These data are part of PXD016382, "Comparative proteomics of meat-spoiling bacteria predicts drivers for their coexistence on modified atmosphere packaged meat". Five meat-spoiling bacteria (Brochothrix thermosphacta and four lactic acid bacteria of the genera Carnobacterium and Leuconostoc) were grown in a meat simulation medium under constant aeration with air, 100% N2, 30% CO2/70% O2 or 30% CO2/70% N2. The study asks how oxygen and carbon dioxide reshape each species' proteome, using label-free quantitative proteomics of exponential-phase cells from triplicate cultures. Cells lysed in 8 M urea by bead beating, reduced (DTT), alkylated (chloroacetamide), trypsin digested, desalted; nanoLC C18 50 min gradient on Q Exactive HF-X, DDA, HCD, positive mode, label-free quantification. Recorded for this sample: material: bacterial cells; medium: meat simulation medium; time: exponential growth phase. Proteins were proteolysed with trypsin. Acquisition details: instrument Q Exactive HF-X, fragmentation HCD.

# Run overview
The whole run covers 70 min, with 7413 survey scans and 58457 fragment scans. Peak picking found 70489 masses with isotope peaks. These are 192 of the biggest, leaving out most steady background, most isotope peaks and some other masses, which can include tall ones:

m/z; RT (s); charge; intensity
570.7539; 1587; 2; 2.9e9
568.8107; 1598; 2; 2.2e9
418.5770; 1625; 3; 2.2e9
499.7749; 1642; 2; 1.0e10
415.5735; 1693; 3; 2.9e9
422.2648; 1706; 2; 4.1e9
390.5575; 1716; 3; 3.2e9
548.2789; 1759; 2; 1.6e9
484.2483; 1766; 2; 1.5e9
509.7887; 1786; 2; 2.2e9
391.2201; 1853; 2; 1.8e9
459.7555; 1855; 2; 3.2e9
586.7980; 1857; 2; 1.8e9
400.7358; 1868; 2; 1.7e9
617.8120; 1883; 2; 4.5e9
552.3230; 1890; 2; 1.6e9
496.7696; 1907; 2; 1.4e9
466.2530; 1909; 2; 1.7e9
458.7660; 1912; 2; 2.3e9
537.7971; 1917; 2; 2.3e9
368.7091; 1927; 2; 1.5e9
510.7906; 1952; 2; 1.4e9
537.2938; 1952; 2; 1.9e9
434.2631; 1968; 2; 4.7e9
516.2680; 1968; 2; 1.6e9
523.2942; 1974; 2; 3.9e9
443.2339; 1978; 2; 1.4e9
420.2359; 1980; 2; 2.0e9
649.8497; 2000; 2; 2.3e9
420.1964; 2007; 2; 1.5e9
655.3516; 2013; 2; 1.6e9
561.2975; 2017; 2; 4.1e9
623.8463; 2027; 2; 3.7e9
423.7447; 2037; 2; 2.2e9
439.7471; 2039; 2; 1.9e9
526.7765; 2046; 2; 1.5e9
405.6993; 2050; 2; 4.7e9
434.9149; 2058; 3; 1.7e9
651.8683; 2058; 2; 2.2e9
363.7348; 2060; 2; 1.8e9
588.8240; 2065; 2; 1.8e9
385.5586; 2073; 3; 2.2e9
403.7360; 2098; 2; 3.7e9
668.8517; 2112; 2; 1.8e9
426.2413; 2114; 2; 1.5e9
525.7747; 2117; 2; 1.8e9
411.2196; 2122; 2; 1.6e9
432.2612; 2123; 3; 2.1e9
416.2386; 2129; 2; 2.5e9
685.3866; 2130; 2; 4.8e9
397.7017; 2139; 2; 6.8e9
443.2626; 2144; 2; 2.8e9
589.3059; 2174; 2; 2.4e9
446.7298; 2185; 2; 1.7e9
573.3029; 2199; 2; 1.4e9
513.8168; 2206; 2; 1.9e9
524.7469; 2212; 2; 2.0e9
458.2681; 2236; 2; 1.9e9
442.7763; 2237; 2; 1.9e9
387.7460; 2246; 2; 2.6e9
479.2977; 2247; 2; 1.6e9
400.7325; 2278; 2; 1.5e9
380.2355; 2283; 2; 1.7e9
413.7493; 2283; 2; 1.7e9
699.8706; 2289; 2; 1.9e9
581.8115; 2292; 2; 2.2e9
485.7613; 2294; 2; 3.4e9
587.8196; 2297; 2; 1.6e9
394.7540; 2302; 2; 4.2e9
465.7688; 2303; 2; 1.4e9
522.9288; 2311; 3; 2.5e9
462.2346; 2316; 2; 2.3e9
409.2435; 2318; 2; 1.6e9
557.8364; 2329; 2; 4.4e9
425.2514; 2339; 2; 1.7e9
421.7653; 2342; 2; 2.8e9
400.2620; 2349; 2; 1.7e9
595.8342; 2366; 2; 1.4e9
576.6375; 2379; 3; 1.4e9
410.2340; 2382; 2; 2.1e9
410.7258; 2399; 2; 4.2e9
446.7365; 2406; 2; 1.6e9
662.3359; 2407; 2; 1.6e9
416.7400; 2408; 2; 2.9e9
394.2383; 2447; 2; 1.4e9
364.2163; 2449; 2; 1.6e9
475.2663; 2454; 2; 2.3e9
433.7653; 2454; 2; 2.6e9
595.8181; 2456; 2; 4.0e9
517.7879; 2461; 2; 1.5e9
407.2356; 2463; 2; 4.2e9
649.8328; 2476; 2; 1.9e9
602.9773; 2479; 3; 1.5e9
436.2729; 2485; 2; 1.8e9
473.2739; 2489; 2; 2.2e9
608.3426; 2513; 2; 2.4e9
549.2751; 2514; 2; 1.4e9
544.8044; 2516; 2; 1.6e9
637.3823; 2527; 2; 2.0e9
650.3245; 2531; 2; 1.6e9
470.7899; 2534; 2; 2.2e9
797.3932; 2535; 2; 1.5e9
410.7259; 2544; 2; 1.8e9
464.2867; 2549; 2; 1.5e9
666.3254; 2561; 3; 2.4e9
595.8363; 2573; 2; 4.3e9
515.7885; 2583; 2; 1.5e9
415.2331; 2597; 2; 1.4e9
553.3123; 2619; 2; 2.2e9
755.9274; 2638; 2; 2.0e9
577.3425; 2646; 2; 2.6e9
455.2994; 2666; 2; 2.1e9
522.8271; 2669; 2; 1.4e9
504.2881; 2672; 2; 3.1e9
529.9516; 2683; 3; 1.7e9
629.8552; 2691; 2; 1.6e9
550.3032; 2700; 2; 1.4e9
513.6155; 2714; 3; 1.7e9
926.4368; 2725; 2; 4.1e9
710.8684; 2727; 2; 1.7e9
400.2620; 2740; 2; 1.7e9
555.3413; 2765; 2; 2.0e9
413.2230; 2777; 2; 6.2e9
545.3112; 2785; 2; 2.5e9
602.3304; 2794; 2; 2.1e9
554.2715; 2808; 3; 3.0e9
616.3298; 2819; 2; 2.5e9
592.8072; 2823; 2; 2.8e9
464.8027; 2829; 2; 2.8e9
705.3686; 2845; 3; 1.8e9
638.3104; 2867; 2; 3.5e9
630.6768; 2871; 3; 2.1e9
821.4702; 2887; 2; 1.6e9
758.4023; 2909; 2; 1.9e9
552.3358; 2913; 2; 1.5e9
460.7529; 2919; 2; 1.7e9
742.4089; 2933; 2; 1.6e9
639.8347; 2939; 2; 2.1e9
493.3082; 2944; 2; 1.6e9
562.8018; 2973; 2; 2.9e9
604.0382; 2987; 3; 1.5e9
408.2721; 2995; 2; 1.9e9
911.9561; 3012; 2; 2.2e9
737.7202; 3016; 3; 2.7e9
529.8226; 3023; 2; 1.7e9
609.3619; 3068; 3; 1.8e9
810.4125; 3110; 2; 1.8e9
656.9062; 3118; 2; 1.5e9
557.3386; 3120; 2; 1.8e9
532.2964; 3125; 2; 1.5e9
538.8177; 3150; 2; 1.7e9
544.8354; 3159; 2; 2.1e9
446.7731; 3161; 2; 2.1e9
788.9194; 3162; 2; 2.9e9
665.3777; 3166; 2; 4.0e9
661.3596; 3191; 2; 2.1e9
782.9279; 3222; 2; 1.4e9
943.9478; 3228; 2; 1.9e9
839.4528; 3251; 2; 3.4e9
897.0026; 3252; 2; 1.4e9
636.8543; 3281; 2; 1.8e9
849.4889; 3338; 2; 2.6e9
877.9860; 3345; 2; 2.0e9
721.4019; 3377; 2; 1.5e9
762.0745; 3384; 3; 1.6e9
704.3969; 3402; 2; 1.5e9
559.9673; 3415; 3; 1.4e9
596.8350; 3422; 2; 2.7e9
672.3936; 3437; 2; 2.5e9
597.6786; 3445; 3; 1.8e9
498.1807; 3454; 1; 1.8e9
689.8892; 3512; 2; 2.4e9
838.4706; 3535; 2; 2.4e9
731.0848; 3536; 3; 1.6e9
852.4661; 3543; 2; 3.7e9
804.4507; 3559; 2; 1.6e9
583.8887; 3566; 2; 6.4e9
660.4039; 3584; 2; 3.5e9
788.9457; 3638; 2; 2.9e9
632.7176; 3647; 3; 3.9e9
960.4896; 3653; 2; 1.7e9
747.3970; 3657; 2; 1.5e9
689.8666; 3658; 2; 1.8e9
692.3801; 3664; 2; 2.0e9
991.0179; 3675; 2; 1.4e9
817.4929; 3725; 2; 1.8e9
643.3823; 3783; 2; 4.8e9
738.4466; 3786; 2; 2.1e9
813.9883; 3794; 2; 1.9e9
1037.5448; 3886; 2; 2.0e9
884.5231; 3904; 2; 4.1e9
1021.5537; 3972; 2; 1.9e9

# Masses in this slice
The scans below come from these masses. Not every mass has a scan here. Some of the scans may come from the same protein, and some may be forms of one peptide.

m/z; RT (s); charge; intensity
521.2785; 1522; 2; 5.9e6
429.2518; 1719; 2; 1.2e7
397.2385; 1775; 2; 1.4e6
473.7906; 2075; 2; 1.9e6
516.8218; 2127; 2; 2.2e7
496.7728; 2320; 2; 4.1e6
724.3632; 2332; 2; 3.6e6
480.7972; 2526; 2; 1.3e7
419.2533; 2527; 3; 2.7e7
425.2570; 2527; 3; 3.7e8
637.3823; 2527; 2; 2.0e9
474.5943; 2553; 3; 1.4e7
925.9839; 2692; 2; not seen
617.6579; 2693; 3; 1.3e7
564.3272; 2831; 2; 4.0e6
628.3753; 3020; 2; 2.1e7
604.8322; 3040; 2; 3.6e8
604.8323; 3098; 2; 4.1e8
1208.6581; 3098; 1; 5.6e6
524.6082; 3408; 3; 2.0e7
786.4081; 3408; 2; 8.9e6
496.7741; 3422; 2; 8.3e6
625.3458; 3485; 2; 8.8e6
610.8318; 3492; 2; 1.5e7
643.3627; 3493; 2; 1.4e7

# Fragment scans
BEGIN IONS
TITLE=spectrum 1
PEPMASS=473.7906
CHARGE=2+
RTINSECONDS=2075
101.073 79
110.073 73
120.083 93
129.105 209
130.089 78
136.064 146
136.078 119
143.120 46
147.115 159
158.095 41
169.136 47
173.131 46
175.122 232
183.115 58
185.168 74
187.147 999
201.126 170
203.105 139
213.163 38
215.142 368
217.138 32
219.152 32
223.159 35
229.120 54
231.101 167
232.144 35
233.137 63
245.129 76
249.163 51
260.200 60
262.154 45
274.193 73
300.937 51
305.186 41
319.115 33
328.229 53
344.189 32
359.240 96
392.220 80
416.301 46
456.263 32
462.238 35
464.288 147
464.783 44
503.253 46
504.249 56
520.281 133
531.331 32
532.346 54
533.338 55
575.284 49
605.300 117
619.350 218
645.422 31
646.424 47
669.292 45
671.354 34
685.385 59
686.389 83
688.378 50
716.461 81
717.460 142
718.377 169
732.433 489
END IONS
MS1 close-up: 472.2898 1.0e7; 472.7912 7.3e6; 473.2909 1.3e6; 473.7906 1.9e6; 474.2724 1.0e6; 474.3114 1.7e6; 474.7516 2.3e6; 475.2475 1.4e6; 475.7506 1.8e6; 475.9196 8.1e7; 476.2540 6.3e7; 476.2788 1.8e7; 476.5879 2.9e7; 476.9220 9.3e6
Candidate: TLLVQSASK [0.99]
Protein: Phosphocarrier protein HPr (ptsH, A0A1D2KKG1)
Ion assignments:
- Q immonium, 101.073
- y1-H2O, 129.105
- y1-NH3, 130.089
- y1, 147.115
- LV-CO internal, 185.168
- a2, 187.147
- LV internal, 213.163
- b2, 215.142
- y3, 305.186
- b3, 328.229
- y4, 392.220
- prec-H2O(2+), 464.783
- y5-NH3, 503.253
- y5, 520.281
- y6, 619.350
- y7, 732.433

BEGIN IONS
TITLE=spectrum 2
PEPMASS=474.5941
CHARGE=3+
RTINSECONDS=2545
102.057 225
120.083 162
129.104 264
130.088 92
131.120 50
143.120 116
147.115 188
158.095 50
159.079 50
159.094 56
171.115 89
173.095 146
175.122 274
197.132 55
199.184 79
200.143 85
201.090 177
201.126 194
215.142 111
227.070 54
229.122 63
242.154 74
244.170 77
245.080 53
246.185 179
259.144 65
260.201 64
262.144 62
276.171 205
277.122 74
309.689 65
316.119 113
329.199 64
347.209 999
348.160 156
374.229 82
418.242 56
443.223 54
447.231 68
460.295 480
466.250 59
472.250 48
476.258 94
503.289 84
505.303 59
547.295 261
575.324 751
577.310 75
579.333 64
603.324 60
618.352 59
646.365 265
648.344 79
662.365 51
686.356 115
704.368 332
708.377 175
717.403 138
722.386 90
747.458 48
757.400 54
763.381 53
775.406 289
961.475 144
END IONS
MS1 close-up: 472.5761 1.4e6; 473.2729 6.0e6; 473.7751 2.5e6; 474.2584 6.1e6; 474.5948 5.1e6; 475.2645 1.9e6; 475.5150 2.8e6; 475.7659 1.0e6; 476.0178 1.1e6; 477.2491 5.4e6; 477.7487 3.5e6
Candidate: TGIGQSTISMWIK [0.90]
Protein: HTH cro/C1-type domain-containing protein (RAK27_18565, A0AAW9KET5, Carnobacterium maltaromaticum)
Ion assignments:
- y1-H2O, 129.104
- y1-NH3, 130.088
- y1, 147.115
- b2, 159.079
- W immonium, 159.094
- a3, 244.170
- y2, 260.201
- y9(2+), 547.295
Probably co-isolated: AKFEAVAEDIATR, 3+, precursor 474.26. Ions: y1 175.122, b2 200.143, y2 276.171, y3 347.209, y4 460.295, b4 476.258, y5 575.324, b6 646.365, y6 704.368, b7 717.403, y7 775.406, b9 961.475

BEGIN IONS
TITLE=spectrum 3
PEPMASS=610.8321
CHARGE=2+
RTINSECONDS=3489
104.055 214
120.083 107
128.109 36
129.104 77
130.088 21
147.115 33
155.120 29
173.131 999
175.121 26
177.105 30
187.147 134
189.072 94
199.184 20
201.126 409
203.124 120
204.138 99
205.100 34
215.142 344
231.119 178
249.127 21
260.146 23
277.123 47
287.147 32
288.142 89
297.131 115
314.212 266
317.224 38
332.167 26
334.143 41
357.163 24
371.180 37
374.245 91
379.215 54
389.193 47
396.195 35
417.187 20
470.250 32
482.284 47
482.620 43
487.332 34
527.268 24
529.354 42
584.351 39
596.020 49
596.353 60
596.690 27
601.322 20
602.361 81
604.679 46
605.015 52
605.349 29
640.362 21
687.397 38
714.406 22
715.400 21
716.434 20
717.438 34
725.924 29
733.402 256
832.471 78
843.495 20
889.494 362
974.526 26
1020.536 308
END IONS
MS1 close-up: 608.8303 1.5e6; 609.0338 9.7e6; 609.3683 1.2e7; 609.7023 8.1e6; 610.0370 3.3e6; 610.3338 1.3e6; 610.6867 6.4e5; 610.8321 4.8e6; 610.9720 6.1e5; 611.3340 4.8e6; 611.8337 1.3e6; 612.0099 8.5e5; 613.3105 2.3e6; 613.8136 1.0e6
Candidate: SIMGVMS(fo)LGIGK [0.90]
Protein: Phosphocarrier protein HPr (ptsH, A0A1D2KKG1)
Ion assignments:
- M immonium, 104.055
- y1-H2O, 129.104
- y1-NH3, 130.088
- y1, 147.115
- a2, 173.131
- MG internal, 189.072
- b2, 201.126
- VM-CO internal, 203.124
- y2, 204.138
- VM internal, 231.119
- MGV internal, 288.142
- y3, 317.224
- b3, 332.167
- b4-H2O, 371.180
- y4, 374.245
- b4, 389.193
- MS(fo)LG internal, 417.187
- b5-H2O, 470.250
- y5, 487.332
- y6-H2O, 584.351
- y6, 602.361
- y7, 733.402
- y8, 832.471
- y9, 889.494
- y10, 1020.536

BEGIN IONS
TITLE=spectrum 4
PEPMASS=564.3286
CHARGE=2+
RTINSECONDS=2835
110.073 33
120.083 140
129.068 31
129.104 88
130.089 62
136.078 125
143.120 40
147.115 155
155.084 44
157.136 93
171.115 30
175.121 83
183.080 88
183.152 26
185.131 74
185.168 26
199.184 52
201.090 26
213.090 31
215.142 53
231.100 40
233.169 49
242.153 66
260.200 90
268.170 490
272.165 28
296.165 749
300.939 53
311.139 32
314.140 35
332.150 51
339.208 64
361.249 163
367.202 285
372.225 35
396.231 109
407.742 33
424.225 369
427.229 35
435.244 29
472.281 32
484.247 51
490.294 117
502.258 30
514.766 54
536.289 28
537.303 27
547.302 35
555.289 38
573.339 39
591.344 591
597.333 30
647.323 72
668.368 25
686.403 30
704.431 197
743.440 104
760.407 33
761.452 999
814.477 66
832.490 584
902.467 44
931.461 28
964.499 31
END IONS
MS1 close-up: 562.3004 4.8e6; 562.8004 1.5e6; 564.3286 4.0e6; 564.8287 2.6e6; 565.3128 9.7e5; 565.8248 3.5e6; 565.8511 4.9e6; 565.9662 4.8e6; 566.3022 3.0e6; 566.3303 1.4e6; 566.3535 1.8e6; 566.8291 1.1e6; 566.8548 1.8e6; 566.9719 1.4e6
Candidate: (pyro)-EAIAGLTETLK [0.75] or something unlisted [0.25]
Protein: Phosphocarrier protein HPr (ptsH, A0A1D2KKG1), if the peptide is right
Ion assignments:
- AG internal, 129.068
- y1-H2O, 129.104
- y1-NH3, 130.089
- GL-CO internal, 143.120
- y1, 147.115
- a2, 155.084
- AI-CO internal, 157.136
- GL internal, 171.115
- b2, 183.080
- AI internal, 185.131
- TE-H2O internal, 213.090
- LT internal, 215.142
- TE internal, 231.100
- IAG internal, 242.153
- y2, 260.200
- a3, 268.170
- GLT internal, 272.165
- b3, 296.165
- TET-H2O internal, 314.140
- TET internal, 332.150
- a4, 339.208
- y3, 361.249
- b4, 367.202
- y7-H2O(2+), 372.225
- a5, 396.231
- y8-H2O(2+), 407.742
- b5, 424.225
- y4-H2O, 472.281
- y4, 490.294
- y5, 591.344
- y6, 704.431
- y7-H2O, 743.440
- y7, 761.452
- y8-H2O, 814.477
- y8, 832.490

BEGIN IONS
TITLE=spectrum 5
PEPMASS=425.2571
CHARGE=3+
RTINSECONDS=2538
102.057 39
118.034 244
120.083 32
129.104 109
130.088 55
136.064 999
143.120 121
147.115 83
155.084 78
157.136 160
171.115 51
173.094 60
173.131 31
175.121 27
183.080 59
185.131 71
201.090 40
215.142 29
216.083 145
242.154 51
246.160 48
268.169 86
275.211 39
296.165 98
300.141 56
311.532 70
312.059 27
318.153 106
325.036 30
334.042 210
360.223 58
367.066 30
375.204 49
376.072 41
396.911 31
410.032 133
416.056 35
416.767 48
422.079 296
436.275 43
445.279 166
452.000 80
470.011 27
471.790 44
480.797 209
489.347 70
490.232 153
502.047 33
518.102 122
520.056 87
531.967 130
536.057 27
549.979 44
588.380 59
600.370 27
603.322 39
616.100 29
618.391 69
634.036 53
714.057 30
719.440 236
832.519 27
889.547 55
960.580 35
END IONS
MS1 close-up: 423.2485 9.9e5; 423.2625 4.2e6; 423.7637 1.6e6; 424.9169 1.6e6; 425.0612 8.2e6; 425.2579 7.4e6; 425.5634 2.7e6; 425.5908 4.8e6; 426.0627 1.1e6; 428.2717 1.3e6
Candidate: EAIAGLTETLKK [0.99]
Protein: Phosphocarrier protein HPr (ptsH, A0A1D2KKG1)
Ion assignments:
- a1, 102.057
- y1-H2O, 129.104
- y1-NH3, 130.088
- y1, 147.115
- a2, 173.094
- b2-H2O, 183.080
- b2, 201.090
- IAG internal, 242.154
- y2, 275.211
- b3-H2O, 296.165
- y6(2+), 360.223
- y7(2+), 416.767
- y8-H2O(2+), 436.275
- y8(2+), 445.279
- y9-H2O(2+), 471.790
- y9(2+), 480.797
- y4, 489.347
- y5, 618.391
- y6, 719.440
- y7, 832.519
- y8, 889.547
- y9, 960.580

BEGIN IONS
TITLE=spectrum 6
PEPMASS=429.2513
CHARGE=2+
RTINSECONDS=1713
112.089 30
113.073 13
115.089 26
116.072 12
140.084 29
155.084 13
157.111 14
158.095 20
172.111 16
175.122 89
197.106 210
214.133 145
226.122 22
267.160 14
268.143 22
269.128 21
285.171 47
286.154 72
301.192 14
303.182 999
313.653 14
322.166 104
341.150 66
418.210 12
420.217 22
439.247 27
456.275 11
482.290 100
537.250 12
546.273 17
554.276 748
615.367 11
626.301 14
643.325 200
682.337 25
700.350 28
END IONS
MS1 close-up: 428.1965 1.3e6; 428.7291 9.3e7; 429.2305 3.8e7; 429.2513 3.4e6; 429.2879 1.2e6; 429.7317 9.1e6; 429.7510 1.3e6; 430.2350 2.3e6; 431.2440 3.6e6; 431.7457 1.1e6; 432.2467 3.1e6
Candidate: LEQLAQR [0.25] or something unlisted [0.75]
Protein: Isopentenyl-diphosphate delta-isomerase (fni, A0A291KEN9), if the peptide is right
Ion assignments:
- y1-NH3, 158.095
- y1, 175.122
- y2-NH3, 286.154
- y2, 303.182
- y5, 615.367

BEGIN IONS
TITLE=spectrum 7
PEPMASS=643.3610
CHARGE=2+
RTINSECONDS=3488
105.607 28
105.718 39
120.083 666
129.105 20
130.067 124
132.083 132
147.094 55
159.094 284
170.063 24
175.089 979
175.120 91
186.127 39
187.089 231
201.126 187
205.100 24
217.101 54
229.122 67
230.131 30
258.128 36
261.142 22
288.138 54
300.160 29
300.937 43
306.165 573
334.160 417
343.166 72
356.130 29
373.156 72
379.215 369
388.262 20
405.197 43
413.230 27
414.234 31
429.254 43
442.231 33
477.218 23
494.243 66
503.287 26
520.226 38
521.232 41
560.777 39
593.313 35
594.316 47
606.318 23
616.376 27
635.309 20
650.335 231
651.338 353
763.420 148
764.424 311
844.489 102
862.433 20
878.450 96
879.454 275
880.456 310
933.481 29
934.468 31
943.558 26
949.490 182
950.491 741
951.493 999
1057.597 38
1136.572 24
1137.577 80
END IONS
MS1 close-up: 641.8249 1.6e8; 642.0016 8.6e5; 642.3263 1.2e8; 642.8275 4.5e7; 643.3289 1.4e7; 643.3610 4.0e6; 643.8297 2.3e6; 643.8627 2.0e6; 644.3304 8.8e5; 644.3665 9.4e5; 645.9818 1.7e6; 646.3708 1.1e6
Candidate: DINVDIIDLAGK [0.90]
Protein: Isopentenyl-diphosphate delta-isomerase (fni, A0A291KEN9)
Ion assignments:
- y1-H2O, 129.105
- y2-H2O, 186.127
- a2, 201.126
- b2, 229.122
- b3, 343.166
- y4, 388.262
- y8-NH3(2+), 414.234
- b4, 442.231
- y5, 503.287
- y6, 616.376
- y8, 844.489
- b8-H2O, 880.456
- y9, 943.558
- y10, 1057.597
Probably co-isolated: FWADLGVDGFR, 2+, precursor 641.82. Ions: y1 175.120, b2 334.160, y3 379.215, b3 405.197, y4 494.243, b4 520.226, y5 593.313, y6 650.335, y7 763.420, y8 878.450, y9 949.490

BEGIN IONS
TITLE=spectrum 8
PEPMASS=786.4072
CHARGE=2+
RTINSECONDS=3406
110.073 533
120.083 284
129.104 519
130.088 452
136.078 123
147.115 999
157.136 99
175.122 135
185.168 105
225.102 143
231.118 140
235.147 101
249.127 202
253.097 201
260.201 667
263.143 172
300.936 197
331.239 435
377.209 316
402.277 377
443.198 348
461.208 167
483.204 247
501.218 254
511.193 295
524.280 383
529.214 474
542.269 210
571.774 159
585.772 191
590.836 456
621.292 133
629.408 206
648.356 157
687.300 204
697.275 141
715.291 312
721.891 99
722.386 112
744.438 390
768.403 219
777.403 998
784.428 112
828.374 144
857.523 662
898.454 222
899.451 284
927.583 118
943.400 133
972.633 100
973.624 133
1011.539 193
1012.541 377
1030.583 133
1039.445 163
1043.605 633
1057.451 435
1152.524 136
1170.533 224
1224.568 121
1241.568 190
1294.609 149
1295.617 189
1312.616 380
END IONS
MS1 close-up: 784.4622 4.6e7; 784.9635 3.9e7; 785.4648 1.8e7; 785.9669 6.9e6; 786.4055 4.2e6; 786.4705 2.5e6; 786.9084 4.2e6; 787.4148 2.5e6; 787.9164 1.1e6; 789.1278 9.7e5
Candidate: EFDHWLDNIAAIK [0.99]
Protein: Isopentenyl-diphosphate delta-isomerase (fni, A0A291KEN9)
Ion assignments:
- H immonium, 110.073
- F immonium, 120.083
- y1-H2O, 129.104
- y1-NH3, 130.088
- y1, 147.115
- DH-CO internal, 225.102
- a2, 249.127
- DH internal, 253.097
- y2, 260.201
- y3, 331.239
- y4, 402.277
- a4, 501.218
- b4, 529.214
- b9(2+), 585.772
- y10(2+), 590.836
- b10(2+), 621.292
- y6, 629.408
- y11(2+), 648.356
- a5, 687.300
- b5, 715.291
- y12(2+), 721.891
- y7, 744.438
- prec-H2O(2+), 777.403
- b6, 828.374
- y8, 857.523
- b7, 943.400
- b8-H2O, 1039.445
- y9, 1043.605
- b8, 1057.451
- b9-H2O, 1152.524
- b9, 1170.533
- b10, 1241.568
- b11-H2O, 1294.609
- b11-H2O+i, 1295.617
- b11, 1312.616

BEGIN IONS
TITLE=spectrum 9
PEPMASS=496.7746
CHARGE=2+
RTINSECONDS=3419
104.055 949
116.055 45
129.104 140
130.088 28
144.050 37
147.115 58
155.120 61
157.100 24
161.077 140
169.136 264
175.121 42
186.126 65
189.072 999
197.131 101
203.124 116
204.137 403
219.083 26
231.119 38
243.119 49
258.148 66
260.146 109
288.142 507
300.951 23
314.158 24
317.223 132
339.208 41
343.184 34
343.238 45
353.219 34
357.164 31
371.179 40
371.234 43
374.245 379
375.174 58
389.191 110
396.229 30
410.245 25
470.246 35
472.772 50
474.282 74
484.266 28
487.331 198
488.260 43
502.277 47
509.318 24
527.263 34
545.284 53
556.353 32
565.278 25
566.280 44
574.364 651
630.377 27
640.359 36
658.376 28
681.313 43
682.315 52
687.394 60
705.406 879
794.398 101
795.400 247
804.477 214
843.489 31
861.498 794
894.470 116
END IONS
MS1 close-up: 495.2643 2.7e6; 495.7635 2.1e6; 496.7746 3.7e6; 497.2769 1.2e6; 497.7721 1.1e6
Against scan 3, the neutral mass is about 228.11 Da lighter. Recurring here: that scan's y1, y2, y3, y4 and y5.
Candidate: MGVMSLGIGK [0.99]
Protein: Phosphocarrier protein HPr (ptsH, A0A1D2KKG1)
Ion assignments:
- M immonium, 104.055
- y1-H2O, 129.104
- y1-NH3, 130.088
- y1, 147.115
- GV internal, 157.100
- a2, 161.077
- y2-H2O, 186.126
- b2, 189.072
- VM-CO internal, 203.124
- y2, 204.137
- MS internal, 219.083
- VM internal, 231.119
- SLG internal, 258.148
- a3, 260.146
- b3, 288.142
- y3, 317.223
- SLGI internal, 371.234
- y4, 374.245
- GVMS internal, 375.174
- MSLG internal, 389.191
- y5, 487.331
- prec-NH3(2+), 488.260
- y6-H2O, 556.353
- y6, 574.364
- y7-H2O, 687.394
- y7, 705.406
- y8, 804.477
- y9-H2O, 843.489
- y9, 861.498

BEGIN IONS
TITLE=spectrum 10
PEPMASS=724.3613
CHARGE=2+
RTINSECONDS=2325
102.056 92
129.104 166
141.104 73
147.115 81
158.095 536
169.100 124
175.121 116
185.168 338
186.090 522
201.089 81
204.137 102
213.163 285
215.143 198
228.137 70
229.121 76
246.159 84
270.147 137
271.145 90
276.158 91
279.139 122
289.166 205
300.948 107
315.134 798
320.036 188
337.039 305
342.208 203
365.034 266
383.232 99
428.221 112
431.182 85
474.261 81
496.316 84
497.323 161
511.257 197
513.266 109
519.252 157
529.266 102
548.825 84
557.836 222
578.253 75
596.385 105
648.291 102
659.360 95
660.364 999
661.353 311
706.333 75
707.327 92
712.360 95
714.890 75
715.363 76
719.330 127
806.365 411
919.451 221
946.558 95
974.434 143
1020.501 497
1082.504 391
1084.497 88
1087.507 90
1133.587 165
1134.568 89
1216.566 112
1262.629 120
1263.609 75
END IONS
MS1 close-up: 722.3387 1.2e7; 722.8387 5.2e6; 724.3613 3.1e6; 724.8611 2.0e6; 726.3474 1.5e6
Candidate: (cam)-GAEITISAEGADEK [0.70] or something unlisted [0.30]
Protein: Phosphocarrier protein HPr (ptsH, A0A1D2KKG1), if the peptide is right
Ion assignments:
- E immonium, 102.056
- y1-H2O, 129.104
- y1, 147.115
- a2, 158.095
- b2, 186.090
- y2, 276.158
- b3, 315.134
- b4, 428.221
- b5-H2O, 511.257
- y5, 519.252
- b5, 529.266
- y6, 648.291
- prec-H2O(2+), 715.363
- y7, 719.330
- y8, 806.365
- y9, 919.451
- y10, 1020.501
- y11, 1133.587
- y12, 1262.629

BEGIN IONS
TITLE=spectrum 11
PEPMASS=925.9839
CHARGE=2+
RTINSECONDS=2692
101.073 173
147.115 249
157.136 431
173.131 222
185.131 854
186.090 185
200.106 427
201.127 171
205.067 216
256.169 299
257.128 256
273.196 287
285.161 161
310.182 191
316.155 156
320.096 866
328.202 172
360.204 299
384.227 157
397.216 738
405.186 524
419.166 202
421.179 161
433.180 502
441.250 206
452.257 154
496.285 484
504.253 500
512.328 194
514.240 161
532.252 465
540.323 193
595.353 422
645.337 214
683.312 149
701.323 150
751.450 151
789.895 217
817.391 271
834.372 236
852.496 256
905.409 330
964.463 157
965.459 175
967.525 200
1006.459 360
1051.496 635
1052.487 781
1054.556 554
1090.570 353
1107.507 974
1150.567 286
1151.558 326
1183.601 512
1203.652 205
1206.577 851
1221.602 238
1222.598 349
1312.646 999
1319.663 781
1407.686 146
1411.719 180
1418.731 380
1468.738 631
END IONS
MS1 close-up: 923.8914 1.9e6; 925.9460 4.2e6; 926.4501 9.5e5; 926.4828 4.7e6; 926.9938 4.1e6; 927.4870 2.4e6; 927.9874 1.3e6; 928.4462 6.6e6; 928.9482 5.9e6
Candidate: none found

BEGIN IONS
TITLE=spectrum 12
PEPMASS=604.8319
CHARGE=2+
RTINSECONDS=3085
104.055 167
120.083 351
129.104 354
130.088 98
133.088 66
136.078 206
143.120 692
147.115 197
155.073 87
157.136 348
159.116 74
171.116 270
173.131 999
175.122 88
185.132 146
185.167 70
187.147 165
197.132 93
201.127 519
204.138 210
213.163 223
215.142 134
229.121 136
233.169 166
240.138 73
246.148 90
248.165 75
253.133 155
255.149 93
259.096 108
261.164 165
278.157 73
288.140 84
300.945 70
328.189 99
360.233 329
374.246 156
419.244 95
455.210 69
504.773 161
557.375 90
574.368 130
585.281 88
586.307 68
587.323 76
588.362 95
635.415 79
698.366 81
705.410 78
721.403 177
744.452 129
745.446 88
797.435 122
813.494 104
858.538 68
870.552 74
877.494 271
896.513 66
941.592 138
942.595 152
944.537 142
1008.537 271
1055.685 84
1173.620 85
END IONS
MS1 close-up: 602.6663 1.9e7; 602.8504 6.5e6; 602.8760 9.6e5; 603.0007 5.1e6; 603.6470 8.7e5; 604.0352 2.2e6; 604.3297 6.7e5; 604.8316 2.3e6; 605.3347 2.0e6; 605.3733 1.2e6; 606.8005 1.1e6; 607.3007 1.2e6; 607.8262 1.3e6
Relative to scan 3, the neutral mass is about 12.00 Da lighter. Shared peaks include scan 3's b2, y1, y2 and y4. Moved by the same mass: scan 3's y7 to 721.403, y9 to 877.494, y10 to 1008.537.
Candidate: SIMGVM(ox)SLGIGK [0.99]
Protein: Phosphocarrier protein HPr (ptsH, A0A1D2KKG1)
Ion assignments:
- M immonium, 104.055
- y1-H2O, 129.104
- y1-NH3, 130.088
- y1, 147.115
- a2, 173.131
- b2, 201.127
- y2, 204.138
- MGV internal, 288.140
- y4, 374.246
- y10(2+), 504.773
- y6, 574.368
- y7, 721.403
- y9-CH4SO, 813.494
- y9, 877.494
- y10-CH4SO, 944.537
- y10, 1008.537

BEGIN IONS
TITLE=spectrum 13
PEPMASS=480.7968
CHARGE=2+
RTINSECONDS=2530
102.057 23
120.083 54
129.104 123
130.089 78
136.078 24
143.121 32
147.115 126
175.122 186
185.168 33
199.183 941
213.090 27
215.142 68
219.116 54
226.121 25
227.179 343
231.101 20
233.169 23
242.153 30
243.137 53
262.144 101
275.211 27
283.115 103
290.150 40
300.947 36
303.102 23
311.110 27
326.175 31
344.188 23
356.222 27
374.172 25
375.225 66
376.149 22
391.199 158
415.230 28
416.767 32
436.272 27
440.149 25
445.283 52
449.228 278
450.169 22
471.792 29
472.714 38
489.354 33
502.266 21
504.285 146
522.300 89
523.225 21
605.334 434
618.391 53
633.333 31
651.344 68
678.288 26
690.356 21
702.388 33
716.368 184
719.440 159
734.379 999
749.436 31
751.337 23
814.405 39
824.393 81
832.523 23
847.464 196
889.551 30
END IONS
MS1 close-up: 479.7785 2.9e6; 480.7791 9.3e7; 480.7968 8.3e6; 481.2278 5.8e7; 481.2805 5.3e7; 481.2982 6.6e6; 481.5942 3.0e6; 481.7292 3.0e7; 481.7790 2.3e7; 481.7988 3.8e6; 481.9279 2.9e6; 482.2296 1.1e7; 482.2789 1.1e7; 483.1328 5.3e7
Compared with scan 5, this peptide measures about 313.17 Da lighter. The two peak together, so the shorter may have broken off the longer in the ion source. Shared peaks include that scan's y1, y2, y5, y6, y7, y7(2+), y8 and y8(2+).
Candidate: AGLTETLKK [0.90]
Protein: Phosphocarrier protein HPr (ptsH, A0A1D2KKG1)
Ion assignments:
- E immonium, 102.057
- y1-H2O, 129.104
- y1-NH3, 130.089
- y1, 147.115
- b3, 242.153
- y2, 275.211
- y7(2+), 416.767
- y8-H2O(2+), 436.272
- y8(2+), 445.283
- prec-H2O(2+), 471.792
- y5, 618.391
- y6, 719.440
- y7, 832.523
- y8, 889.551

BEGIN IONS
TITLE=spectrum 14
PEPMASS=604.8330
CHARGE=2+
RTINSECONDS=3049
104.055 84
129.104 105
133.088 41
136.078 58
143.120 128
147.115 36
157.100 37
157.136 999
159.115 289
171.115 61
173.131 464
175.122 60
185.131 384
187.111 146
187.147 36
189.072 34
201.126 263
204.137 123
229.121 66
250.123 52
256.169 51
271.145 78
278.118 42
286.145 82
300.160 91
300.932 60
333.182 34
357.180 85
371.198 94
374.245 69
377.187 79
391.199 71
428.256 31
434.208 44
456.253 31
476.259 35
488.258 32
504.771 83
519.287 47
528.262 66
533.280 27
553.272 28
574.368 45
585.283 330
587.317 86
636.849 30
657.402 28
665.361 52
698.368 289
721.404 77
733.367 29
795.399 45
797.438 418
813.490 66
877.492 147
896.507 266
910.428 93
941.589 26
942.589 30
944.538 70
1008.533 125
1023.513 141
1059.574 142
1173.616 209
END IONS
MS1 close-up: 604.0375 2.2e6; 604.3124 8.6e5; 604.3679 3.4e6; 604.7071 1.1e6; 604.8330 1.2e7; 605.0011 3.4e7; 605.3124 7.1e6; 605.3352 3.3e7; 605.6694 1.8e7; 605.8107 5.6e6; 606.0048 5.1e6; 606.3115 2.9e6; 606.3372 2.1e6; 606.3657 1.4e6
Same precursor as scan 12. Recurring here: scan 12's y1, y2, y4, y6, y7, y9, y10 and y10(2+).
Candidate: SIMGVM(ox)SLGIGK [0.99]
Protein: Phosphocarrier protein HPr (ptsH, A0A1D2KKG1)
Ion assignments:
- M immonium, 104.055
- y1-H2O, 129.104
- y1, 147.115
- a2, 173.131
- y2-NH3, 187.111
- b2, 201.126
- y2, 204.137
- y4, 374.245
- b5, 488.258
- y10(2+), 504.771
- y6, 574.368
- y7-CH4SO, 657.402
- y7, 721.404
- y9-CH4SO, 813.490
- y9, 877.492
- y10-CH4SO, 944.538
- y10, 1008.533
Probably co-isolated: SVLDEFSVEGK, 2+, precursor 605.31. Ions: y3 333.182, y5 519.287, y7 795.399, y8 910.428, y9 1023.513

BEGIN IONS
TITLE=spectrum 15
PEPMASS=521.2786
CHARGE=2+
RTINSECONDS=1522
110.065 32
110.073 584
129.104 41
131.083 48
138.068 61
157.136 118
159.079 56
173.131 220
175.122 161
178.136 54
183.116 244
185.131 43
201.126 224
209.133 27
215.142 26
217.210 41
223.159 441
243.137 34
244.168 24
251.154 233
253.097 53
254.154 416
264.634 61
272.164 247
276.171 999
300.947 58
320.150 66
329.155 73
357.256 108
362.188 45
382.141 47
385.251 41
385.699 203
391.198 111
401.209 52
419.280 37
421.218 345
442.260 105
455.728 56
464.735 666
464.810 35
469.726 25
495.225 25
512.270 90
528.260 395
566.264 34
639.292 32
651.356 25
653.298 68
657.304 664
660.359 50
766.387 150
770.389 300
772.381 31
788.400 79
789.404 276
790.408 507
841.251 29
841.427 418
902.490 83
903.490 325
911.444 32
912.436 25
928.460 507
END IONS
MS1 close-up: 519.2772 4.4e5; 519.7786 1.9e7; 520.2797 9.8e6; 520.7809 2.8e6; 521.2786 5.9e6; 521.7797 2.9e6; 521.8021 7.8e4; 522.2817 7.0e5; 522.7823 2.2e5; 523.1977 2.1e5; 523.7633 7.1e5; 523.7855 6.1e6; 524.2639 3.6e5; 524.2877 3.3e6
Candidate: ISAIEHDTR [0.99]
Protein: Uncharacterized protein (BTBSAS_100008, A0A1D2LQG5)
Ion assignments:
- H immonium, 110.073
- SA-CO internal, 131.083
- AI-CO internal, 157.136
- SA internal, 159.079
- a2, 173.131
- y1, 175.122
- b2-H2O, 183.116
- AI internal, 185.131
- b2, 201.126
- IE-CO internal, 215.142
- IE internal, 243.137
- a3, 244.168
- HD internal, 253.097
- b3-H2O, 254.154
- y4(2+), 264.634
- b3, 272.164
- y2, 276.171
- y5-H2O(2+), 320.150
- y5(2+), 329.155
- a4, 357.256
- EHD internal, 382.141
- b4, 385.251
- y6(2+), 385.699
- y3, 391.198
- SAIE internal, 401.209
- y7(2+), 421.218
- y8-H2O(2+), 455.728
- y8(2+), 464.735
- IEHD internal, 495.225
- prec-H2O(2+), 512.270
- y4, 528.260
- y5-H2O, 639.292
- b6, 651.356
- y5, 657.304
- b7, 766.387
- y6, 770.389
- y7, 841.427
- y8, 928.460

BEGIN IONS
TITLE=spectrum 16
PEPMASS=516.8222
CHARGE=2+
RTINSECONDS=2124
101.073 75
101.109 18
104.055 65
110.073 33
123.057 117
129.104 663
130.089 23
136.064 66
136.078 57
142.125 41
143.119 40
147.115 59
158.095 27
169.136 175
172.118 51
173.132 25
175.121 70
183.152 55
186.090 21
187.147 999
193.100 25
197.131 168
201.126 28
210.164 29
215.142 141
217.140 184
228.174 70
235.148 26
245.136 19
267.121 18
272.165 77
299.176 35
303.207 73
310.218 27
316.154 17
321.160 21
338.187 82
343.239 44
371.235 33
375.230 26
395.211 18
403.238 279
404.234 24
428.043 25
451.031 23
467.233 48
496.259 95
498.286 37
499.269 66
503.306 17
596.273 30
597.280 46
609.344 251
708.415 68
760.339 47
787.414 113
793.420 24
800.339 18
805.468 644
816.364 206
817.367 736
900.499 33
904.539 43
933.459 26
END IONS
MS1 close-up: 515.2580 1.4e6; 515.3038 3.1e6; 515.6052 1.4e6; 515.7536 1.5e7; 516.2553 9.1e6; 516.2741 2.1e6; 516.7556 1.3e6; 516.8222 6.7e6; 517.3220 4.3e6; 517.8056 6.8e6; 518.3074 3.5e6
Candidate: KVPVITYGR [0.95]
Protein: Isopentenyl-diphosphate delta-isomerase (fni, A0A291KEN9)
Ion assignments:
- a1, 101.109
- Y immonium, 136.078
- y1-NH3, 158.095
- y1, 175.121
- b2-H2O, 210.164
- b2, 228.174
- PVI internal, 310.218
- y3, 395.211
- y7(2+), 403.238
- y4, 496.259
- y5, 609.344
- y6, 708.415
- y7, 805.468
- y8, 904.539
Probably co-isolated: TIGYEEYR, 2+, precursor 515.75. Ions: b2 215.142, b3 272.165, y2 338.187, y3 467.233, y4 596.273, y6 816.364

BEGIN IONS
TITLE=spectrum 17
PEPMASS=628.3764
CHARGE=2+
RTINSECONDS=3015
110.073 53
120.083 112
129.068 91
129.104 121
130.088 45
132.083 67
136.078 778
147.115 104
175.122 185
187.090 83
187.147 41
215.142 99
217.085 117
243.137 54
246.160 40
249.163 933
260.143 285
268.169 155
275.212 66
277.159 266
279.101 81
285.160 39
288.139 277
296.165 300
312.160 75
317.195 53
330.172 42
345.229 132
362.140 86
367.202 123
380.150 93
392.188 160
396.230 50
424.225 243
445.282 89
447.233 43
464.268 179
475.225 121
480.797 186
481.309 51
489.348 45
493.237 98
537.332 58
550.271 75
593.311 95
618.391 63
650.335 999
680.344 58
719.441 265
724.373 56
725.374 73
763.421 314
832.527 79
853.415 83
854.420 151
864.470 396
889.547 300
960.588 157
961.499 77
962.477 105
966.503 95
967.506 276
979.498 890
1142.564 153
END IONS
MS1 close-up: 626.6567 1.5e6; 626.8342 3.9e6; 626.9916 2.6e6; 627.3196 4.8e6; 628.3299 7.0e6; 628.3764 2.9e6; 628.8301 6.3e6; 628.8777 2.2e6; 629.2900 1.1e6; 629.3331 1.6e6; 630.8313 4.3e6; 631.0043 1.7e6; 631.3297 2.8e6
Relative to scan 5, this peptide measures about 18.01 Da lighter. The peaks in common include scan 5's y4, y5, y6, y7, y8, y8(2+), y9 and y9(2+).
Candidate: (pyro)-EAIAGLTETLKK [0.75] or something unlisted [0.25]
Protein: Phosphocarrier protein HPr (ptsH, A0A1D2KKG1), if the peptide is right
Ion assignments:
- y1-H2O, 129.104
- y1-NH3, 130.088
- y1, 147.115
- a3, 268.169
- y2, 275.212
- b3, 296.165
- b4, 367.202
- a5, 396.230
- b5, 424.225
- y8(2+), 445.282
- y9(2+), 480.797
- y4, 489.348
- y5, 618.391
- y6, 719.441
- y7, 832.527
- y8, 889.547
- y9, 960.588

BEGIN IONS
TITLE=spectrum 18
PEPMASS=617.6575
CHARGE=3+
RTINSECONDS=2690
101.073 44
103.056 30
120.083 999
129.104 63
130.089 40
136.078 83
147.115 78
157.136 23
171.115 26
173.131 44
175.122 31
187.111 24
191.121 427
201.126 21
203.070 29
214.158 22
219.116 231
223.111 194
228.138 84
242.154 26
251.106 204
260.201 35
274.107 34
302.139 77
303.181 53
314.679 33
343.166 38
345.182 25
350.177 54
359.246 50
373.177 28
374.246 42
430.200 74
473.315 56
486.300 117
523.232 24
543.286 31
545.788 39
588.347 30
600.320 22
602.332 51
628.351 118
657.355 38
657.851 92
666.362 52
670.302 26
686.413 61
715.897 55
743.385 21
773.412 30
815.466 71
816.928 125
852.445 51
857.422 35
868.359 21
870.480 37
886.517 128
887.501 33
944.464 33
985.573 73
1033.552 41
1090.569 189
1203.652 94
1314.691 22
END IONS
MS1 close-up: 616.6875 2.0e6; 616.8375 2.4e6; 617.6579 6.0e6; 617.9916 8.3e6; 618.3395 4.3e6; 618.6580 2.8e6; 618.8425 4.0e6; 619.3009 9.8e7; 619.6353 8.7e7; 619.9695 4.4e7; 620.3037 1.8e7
Candidate: FASDVQLGYN(-nh3)GKDVNLK [0.65] or something unlisted [0.35]
Protein: Phosphocarrier protein HPr (ptsH, A0A1D2KKG1), if the peptide is right
Ion assignments:
- Q immonium, 101.073
- F immonium, 120.083
- y1-H2O, 129.104
- y1-NH3, 130.089
- Y immonium, 136.078
- y1, 147.115
- LG internal, 171.115
- a2, 191.121
- SD internal, 203.070
- QL-CO internal, 214.158
- b2, 219.116
- VQ internal, 228.138
- QL internal, 242.154
- y2, 260.201
- ASD internal, 274.107
- SDV internal, 302.139
- DVQ internal, 343.166
- ASDV internal, 373.177
- y3, 374.246
- SDVQ internal, 430.200
- y4, 473.315
- y10(2+), 545.788
- y5, 588.347
- y11(2+), 602.332
- y12-H2O(2+), 657.355
- y12-NH3(2+), 657.851
- y12(2+), 666.362
- y13(2+), 715.897
- b7-H2O, 743.385
- y14(2+), 773.412
- y15(2+), 816.928
- y16(2+), 852.445
- y8, 870.480
- y9, 1033.552
- y10, 1090.569
- y11, 1203.652
- y12-NH3, 1314.691

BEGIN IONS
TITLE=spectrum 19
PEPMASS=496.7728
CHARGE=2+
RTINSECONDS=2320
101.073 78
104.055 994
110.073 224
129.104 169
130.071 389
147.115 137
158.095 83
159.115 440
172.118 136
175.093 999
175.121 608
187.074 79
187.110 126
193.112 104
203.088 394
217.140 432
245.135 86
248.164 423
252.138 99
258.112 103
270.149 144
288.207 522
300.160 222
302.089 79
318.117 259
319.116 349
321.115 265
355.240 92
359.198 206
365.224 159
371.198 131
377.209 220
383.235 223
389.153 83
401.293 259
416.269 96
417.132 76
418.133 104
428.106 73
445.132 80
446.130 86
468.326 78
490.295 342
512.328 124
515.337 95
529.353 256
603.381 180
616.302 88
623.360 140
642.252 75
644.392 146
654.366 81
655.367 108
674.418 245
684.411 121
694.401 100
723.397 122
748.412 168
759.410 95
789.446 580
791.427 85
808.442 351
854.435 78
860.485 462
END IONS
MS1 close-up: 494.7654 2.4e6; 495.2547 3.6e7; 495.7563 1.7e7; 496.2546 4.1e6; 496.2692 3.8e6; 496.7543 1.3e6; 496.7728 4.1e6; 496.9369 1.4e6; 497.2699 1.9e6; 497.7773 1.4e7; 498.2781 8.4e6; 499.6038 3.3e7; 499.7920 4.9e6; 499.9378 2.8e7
Candidate: MADAIIETK via the M+1 peak [0.90]
Protein: Small ribosomal subunit protein uS2 (rpsB, A0A1D2K665)
Ion assignments:
- M immonium, 104.055
- y1-H2O, 129.104
- y1, 147.115
- a2, 175.093
- b2, 203.088
- y2, 248.164
- ADA internal, 258.112
- DAI internal, 300.160
- b3, 318.117
- y3-H2O, 359.198
- ADAI internal, 371.198
- y3, 377.209
- b4, 389.153
- y4, 490.295
- y5, 603.381
- y6, 674.418
- y7, 789.446
- y8, 860.485

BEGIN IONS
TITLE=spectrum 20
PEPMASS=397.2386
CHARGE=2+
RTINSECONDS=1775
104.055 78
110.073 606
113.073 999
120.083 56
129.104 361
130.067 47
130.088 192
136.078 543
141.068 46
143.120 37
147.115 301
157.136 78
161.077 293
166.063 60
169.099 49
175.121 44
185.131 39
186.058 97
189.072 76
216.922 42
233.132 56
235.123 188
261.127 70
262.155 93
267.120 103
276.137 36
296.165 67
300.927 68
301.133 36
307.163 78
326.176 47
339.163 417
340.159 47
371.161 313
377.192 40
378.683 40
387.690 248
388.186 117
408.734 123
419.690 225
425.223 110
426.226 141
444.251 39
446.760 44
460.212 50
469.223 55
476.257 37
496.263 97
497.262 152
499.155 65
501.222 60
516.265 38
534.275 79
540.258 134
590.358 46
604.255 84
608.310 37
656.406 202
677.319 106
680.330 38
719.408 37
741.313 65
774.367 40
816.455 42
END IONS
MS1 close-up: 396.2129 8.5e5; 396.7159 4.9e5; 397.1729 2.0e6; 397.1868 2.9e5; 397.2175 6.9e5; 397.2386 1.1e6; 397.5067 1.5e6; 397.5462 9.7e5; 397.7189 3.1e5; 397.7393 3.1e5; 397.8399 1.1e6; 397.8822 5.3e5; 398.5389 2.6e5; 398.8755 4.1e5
Candidate: HPLDAIK [0.95]
Protein: Isopentenyl-diphosphate delta-isomerase (fni, A0A291KEN9)
Ion assignments:
- H immonium, 110.073
- y1-NH3, 130.088
- y1, 147.115
- b2, 235.123
- b5-H2O, 516.265
- b5, 534.275
- y6, 656.406

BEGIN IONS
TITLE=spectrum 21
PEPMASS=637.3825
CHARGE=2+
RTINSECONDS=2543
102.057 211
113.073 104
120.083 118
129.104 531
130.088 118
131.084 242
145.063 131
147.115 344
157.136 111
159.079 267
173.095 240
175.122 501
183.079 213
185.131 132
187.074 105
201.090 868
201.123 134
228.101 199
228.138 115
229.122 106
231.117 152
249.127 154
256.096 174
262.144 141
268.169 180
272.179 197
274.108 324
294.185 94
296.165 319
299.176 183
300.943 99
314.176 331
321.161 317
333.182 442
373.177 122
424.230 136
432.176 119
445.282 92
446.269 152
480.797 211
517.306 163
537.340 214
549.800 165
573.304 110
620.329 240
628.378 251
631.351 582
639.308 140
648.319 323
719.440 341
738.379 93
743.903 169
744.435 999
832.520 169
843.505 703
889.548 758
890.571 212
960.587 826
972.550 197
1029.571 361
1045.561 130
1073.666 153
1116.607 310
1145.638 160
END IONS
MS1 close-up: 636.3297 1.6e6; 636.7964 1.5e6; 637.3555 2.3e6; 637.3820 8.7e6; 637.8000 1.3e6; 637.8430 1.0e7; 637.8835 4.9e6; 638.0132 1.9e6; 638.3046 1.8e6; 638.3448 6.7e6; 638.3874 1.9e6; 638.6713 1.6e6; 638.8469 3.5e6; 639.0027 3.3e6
Same neutral mass as scan 5, at another charge and at about the same time. The peaks in common include that scan's b2, y1, y6, y7, y8, y8(2+), y9 and y9(2+).
Candidate: EAIAGLTETLKK [0.99]
Protein: Phosphocarrier protein HPr (ptsH, A0A1D2KKG1)
Ion assignments:
- a1, 102.057
- y1-H2O, 129.104
- y1-NH3, 130.088
- y1, 147.115
- a2, 173.095
- b2-H2O, 183.079
- b2, 201.090
- b3-H2O, 296.165
- b3, 314.176
- b5-H2O, 424.230
- y8(2+), 445.282
- y9(2+), 480.797
- y10(2+), 537.340
- prec-H2O(2+), 628.378
- y6, 719.440
- y7, 832.520
- y8, 889.548
- y9, 960.587
- y10, 1073.666

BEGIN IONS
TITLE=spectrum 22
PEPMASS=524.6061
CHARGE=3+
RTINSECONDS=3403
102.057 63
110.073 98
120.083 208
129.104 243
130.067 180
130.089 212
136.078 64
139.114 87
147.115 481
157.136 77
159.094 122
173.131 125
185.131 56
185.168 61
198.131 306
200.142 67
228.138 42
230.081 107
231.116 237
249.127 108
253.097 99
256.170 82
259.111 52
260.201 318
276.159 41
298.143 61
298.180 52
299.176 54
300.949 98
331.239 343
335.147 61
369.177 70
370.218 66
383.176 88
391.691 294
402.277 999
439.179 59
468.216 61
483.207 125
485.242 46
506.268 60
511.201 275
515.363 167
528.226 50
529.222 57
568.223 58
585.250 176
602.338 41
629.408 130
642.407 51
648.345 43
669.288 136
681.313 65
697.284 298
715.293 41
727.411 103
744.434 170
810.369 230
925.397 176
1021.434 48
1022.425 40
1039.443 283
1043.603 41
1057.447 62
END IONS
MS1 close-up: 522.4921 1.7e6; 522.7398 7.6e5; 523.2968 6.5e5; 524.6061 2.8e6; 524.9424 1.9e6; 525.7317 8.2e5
The same neutral mass as scan 8, in a different charge state and at about the same time. Shared peaks include scan 8's y1, y2, y3, y4, y6, y7, y9 and y11(2+).
Candidate: EFDHWLDNIAAIK [0.99]
Protein: Isopentenyl-diphosphate delta-isomerase (fni, A0A291KEN9)
Ion assignments:
- a1, 102.057
- H immonium, 110.073
- F immonium, 120.083
- y1-H2O, 129.104
- y1-NH3, 130.089
- y1, 147.115
- IA-CO internal, 157.136
- W immonium, 159.094
- IA internal, 185.131
- NI-CO internal, 200.142
- NI internal, 228.138
- DN internal, 230.081
- a2, 249.127
- DH internal, 253.097
- IAA internal, 256.170
- b2-H2O, 259.111
- y2, 260.201
- NIA internal, 299.176
- y3, 331.239
- y4, 402.277
- DHW internal, 439.179
- b4-H2O, 511.201
- y5, 515.363
- y6, 629.408
- y11(2+), 648.345
- b5-H2O, 697.284
- b5, 715.293
- y7-NH3, 727.411
- y7, 744.434
- b6-H2O, 810.369
- b7-H2O, 925.397
- b8-H2O, 1039.443
- y9, 1043.603
- b8, 1057.447

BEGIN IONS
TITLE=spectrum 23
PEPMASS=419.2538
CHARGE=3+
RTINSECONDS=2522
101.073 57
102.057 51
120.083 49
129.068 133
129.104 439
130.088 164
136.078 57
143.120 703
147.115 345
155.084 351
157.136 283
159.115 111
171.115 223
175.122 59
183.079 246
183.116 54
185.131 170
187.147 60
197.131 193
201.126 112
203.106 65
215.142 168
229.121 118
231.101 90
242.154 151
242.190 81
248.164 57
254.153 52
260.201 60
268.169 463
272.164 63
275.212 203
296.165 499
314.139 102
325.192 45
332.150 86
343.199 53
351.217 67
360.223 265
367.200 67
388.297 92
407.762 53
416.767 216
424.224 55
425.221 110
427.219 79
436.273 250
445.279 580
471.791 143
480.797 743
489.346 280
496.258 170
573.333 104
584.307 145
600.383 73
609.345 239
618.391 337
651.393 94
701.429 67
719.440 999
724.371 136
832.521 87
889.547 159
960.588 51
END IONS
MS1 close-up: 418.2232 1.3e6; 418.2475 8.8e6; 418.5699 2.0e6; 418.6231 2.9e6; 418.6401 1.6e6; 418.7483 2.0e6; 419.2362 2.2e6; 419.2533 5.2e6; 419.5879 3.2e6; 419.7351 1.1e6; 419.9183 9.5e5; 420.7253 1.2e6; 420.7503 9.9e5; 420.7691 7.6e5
Against scan 5, this peptide measures about 18.01 Da lighter. Recurring here: scan 5's y6, y6(2+), y7, y7(2+), y8, y8(2+), y9 and y9(2+). Shifted by that mass: scan 5's b2 to 183.079.
Candidate: (pyro)-EAIAGLTETLKK [0.75] or something unlisted [0.25]
Protein: Phosphocarrier protein HPr (ptsH, A0A1D2KKG1), if the peptide is right
Ion assignments:
- AG-CO internal, 101.073
- E immonium, 102.057
- AG internal, 129.068
- y1-H2O, 129.104
- y1-NH3, 130.088
- GL-CO internal, 143.120
- y1, 147.115
- a2, 155.084
- AI-CO internal, 157.136
- GL internal, 171.115
- b2, 183.079
- AI internal, 185.131
- LT-CO internal, 187.147
- LT-H2O internal, 197.131
- TE-CO internal, 203.106
- LT internal, 215.142
- TE internal, 231.101
- IAG internal, 242.154
- LK internal, 242.190
- GLT-H2O internal, 254.153
- a3, 268.169
- GLT internal, 272.164
- y2, 275.212
- b3, 296.165
- TET-H2O internal, 314.139
- TET internal, 332.150
- y6-H2O(2+), 351.217
- y6(2+), 360.223
- b4, 367.200
- y3, 388.297
- y7-H2O(2+), 407.762
- y7(2+), 416.767
- b5, 424.224
- y8-H2O(2+), 436.273
- y8(2+), 445.279
- y9-H2O(2+), 471.791
- y9(2+), 480.797
- y4, 489.346
- y5-H2O, 600.383
- y5, 618.391
- y6-H2O, 701.429
- y6, 719.440
- y7, 832.521
- y8, 889.547
- y9, 960.588

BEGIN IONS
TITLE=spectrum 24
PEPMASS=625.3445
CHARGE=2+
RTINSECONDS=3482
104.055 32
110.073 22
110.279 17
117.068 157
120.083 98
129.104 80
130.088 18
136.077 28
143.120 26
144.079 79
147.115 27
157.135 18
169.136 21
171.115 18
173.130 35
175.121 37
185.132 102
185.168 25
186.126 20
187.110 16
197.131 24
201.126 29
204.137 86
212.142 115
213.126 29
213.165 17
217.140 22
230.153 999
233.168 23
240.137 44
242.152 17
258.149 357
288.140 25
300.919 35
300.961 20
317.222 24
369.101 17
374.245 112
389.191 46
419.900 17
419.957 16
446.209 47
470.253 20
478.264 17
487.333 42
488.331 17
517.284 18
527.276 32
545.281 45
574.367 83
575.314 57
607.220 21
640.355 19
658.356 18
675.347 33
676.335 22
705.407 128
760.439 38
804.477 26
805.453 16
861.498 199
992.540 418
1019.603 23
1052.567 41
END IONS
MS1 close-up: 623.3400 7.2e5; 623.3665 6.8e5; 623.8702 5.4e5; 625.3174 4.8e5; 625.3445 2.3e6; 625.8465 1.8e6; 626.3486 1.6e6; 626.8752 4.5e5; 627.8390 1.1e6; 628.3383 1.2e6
Compared with scan 3, this peptide measures about 29.02 Da heavier. The peaks in common include scan 3's y1, y2, y3, y4 and y5. Moved by the same mass: that scan's y8 to 861.498 (y9 here).
Candidate: (cam)-SIMGVMSLGIGK [0.70] or something unlisted [0.30]
Protein: Phosphocarrier protein HPr (ptsH, A0A1D2KKG1), if the peptide is right
Ion assignments:
- M immonium, 104.055
- a1, 117.068
- y1-H2O, 129.104
- y1-NH3, 130.088
- LG-CO internal, 143.120
- y1, 147.115
- LG internal, 171.115
- SL-CO internal, 173.130
- y2-H2O, 186.126
- y2-NH3, 187.110
- SL internal, 201.126
- y2, 204.137
- a2, 230.153
- b2-H2O, 240.137
- b2, 258.149
- MGV internal, 288.140
- y3, 317.222
- y4, 374.245
- b3, 389.191
- b4, 446.209
- y5, 487.333
- a5, 517.284
- b5-H2O, 527.276
- b5, 545.281
- y6, 574.367
- y7, 705.407
- y8, 804.477
- y9, 861.498
- y10, 992.540

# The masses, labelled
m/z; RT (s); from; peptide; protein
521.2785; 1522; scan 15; ISAIEHDTR; Uncharacterized protein (A0A1D2LQG5)
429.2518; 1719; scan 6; LEQLAQR (only a guess); fni, if the peptide is right
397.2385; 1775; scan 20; HPLDAIK; fni
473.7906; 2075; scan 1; TLLVQSASK; ptsH
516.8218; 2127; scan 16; KVPVITYGR; fni
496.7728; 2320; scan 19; MADAIIETK via the M+1 peak; rpsB
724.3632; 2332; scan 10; (cam)-GAEITISAEGADEK (uncertain); ptsH, if the peptide is right
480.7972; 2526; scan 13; AGLTETLKK; ptsH
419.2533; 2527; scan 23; (pyro)-EAIAGLTETLKK (uncertain); ptsH, if the peptide is right
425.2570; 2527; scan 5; EAIAGLTETLKK; ptsH
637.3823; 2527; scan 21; EAIAGLTETLKK; ptsH
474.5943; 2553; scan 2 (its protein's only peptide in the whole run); TGIGQSTISMWIK; HTH cro/C1-type domain-containing protein (A0AAW9KET5) (rests on one peptide)
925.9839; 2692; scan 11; unknown; -
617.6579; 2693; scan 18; FASDVQLGYN(-nh3)GKDVNLK (uncertain); ptsH, if the peptide is right
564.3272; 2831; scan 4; (pyro)-EAIAGLTETLK (uncertain); ptsH, if the peptide is right
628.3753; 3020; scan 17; (pyro)-EAIAGLTETLKK (uncertain); ptsH, if the peptide is right
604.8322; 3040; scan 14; SIMGVM(ox)SLGIGK; ptsH
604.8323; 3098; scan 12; SIMGVM(ox)SLGIGK; ptsH
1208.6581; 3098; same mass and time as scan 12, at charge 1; SIMGVM(ox)SLGIGK; ptsH
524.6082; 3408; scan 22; EFDHWLDNIAAIK; fni
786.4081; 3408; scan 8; EFDHWLDNIAAIK; fni
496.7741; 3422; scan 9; MGVMSLGIGK; ptsH
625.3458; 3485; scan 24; (cam)-SIMGVMSLGIGK (uncertain); ptsH, if the peptide is right
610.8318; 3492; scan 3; SIMGVMS(fo)LGIGK; ptsH
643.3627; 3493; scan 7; DINVDIIDLAGK; fni

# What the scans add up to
- Scans 1, 3, 5, 9, 12, 13, 14 and 21: 5 peptides of Phosphocarrier protein HPr (ptsH, A0A1D2KKG1). These scans cover residues 20-28, 46-57 and 72-83 of its 88 residues. Scans 4, 10, 17, 18, 23 and 24 may belong here too.
- Scans 7, 8, 16, 20 and 22: 4 peptides of Isopentenyl-diphosphate delta-isomerase (fni, A0A291KEN9). These scans cover residues 168-180, 206-217, 270-276 and 331-339 of its 359 residues. Scan 6 may belong here too.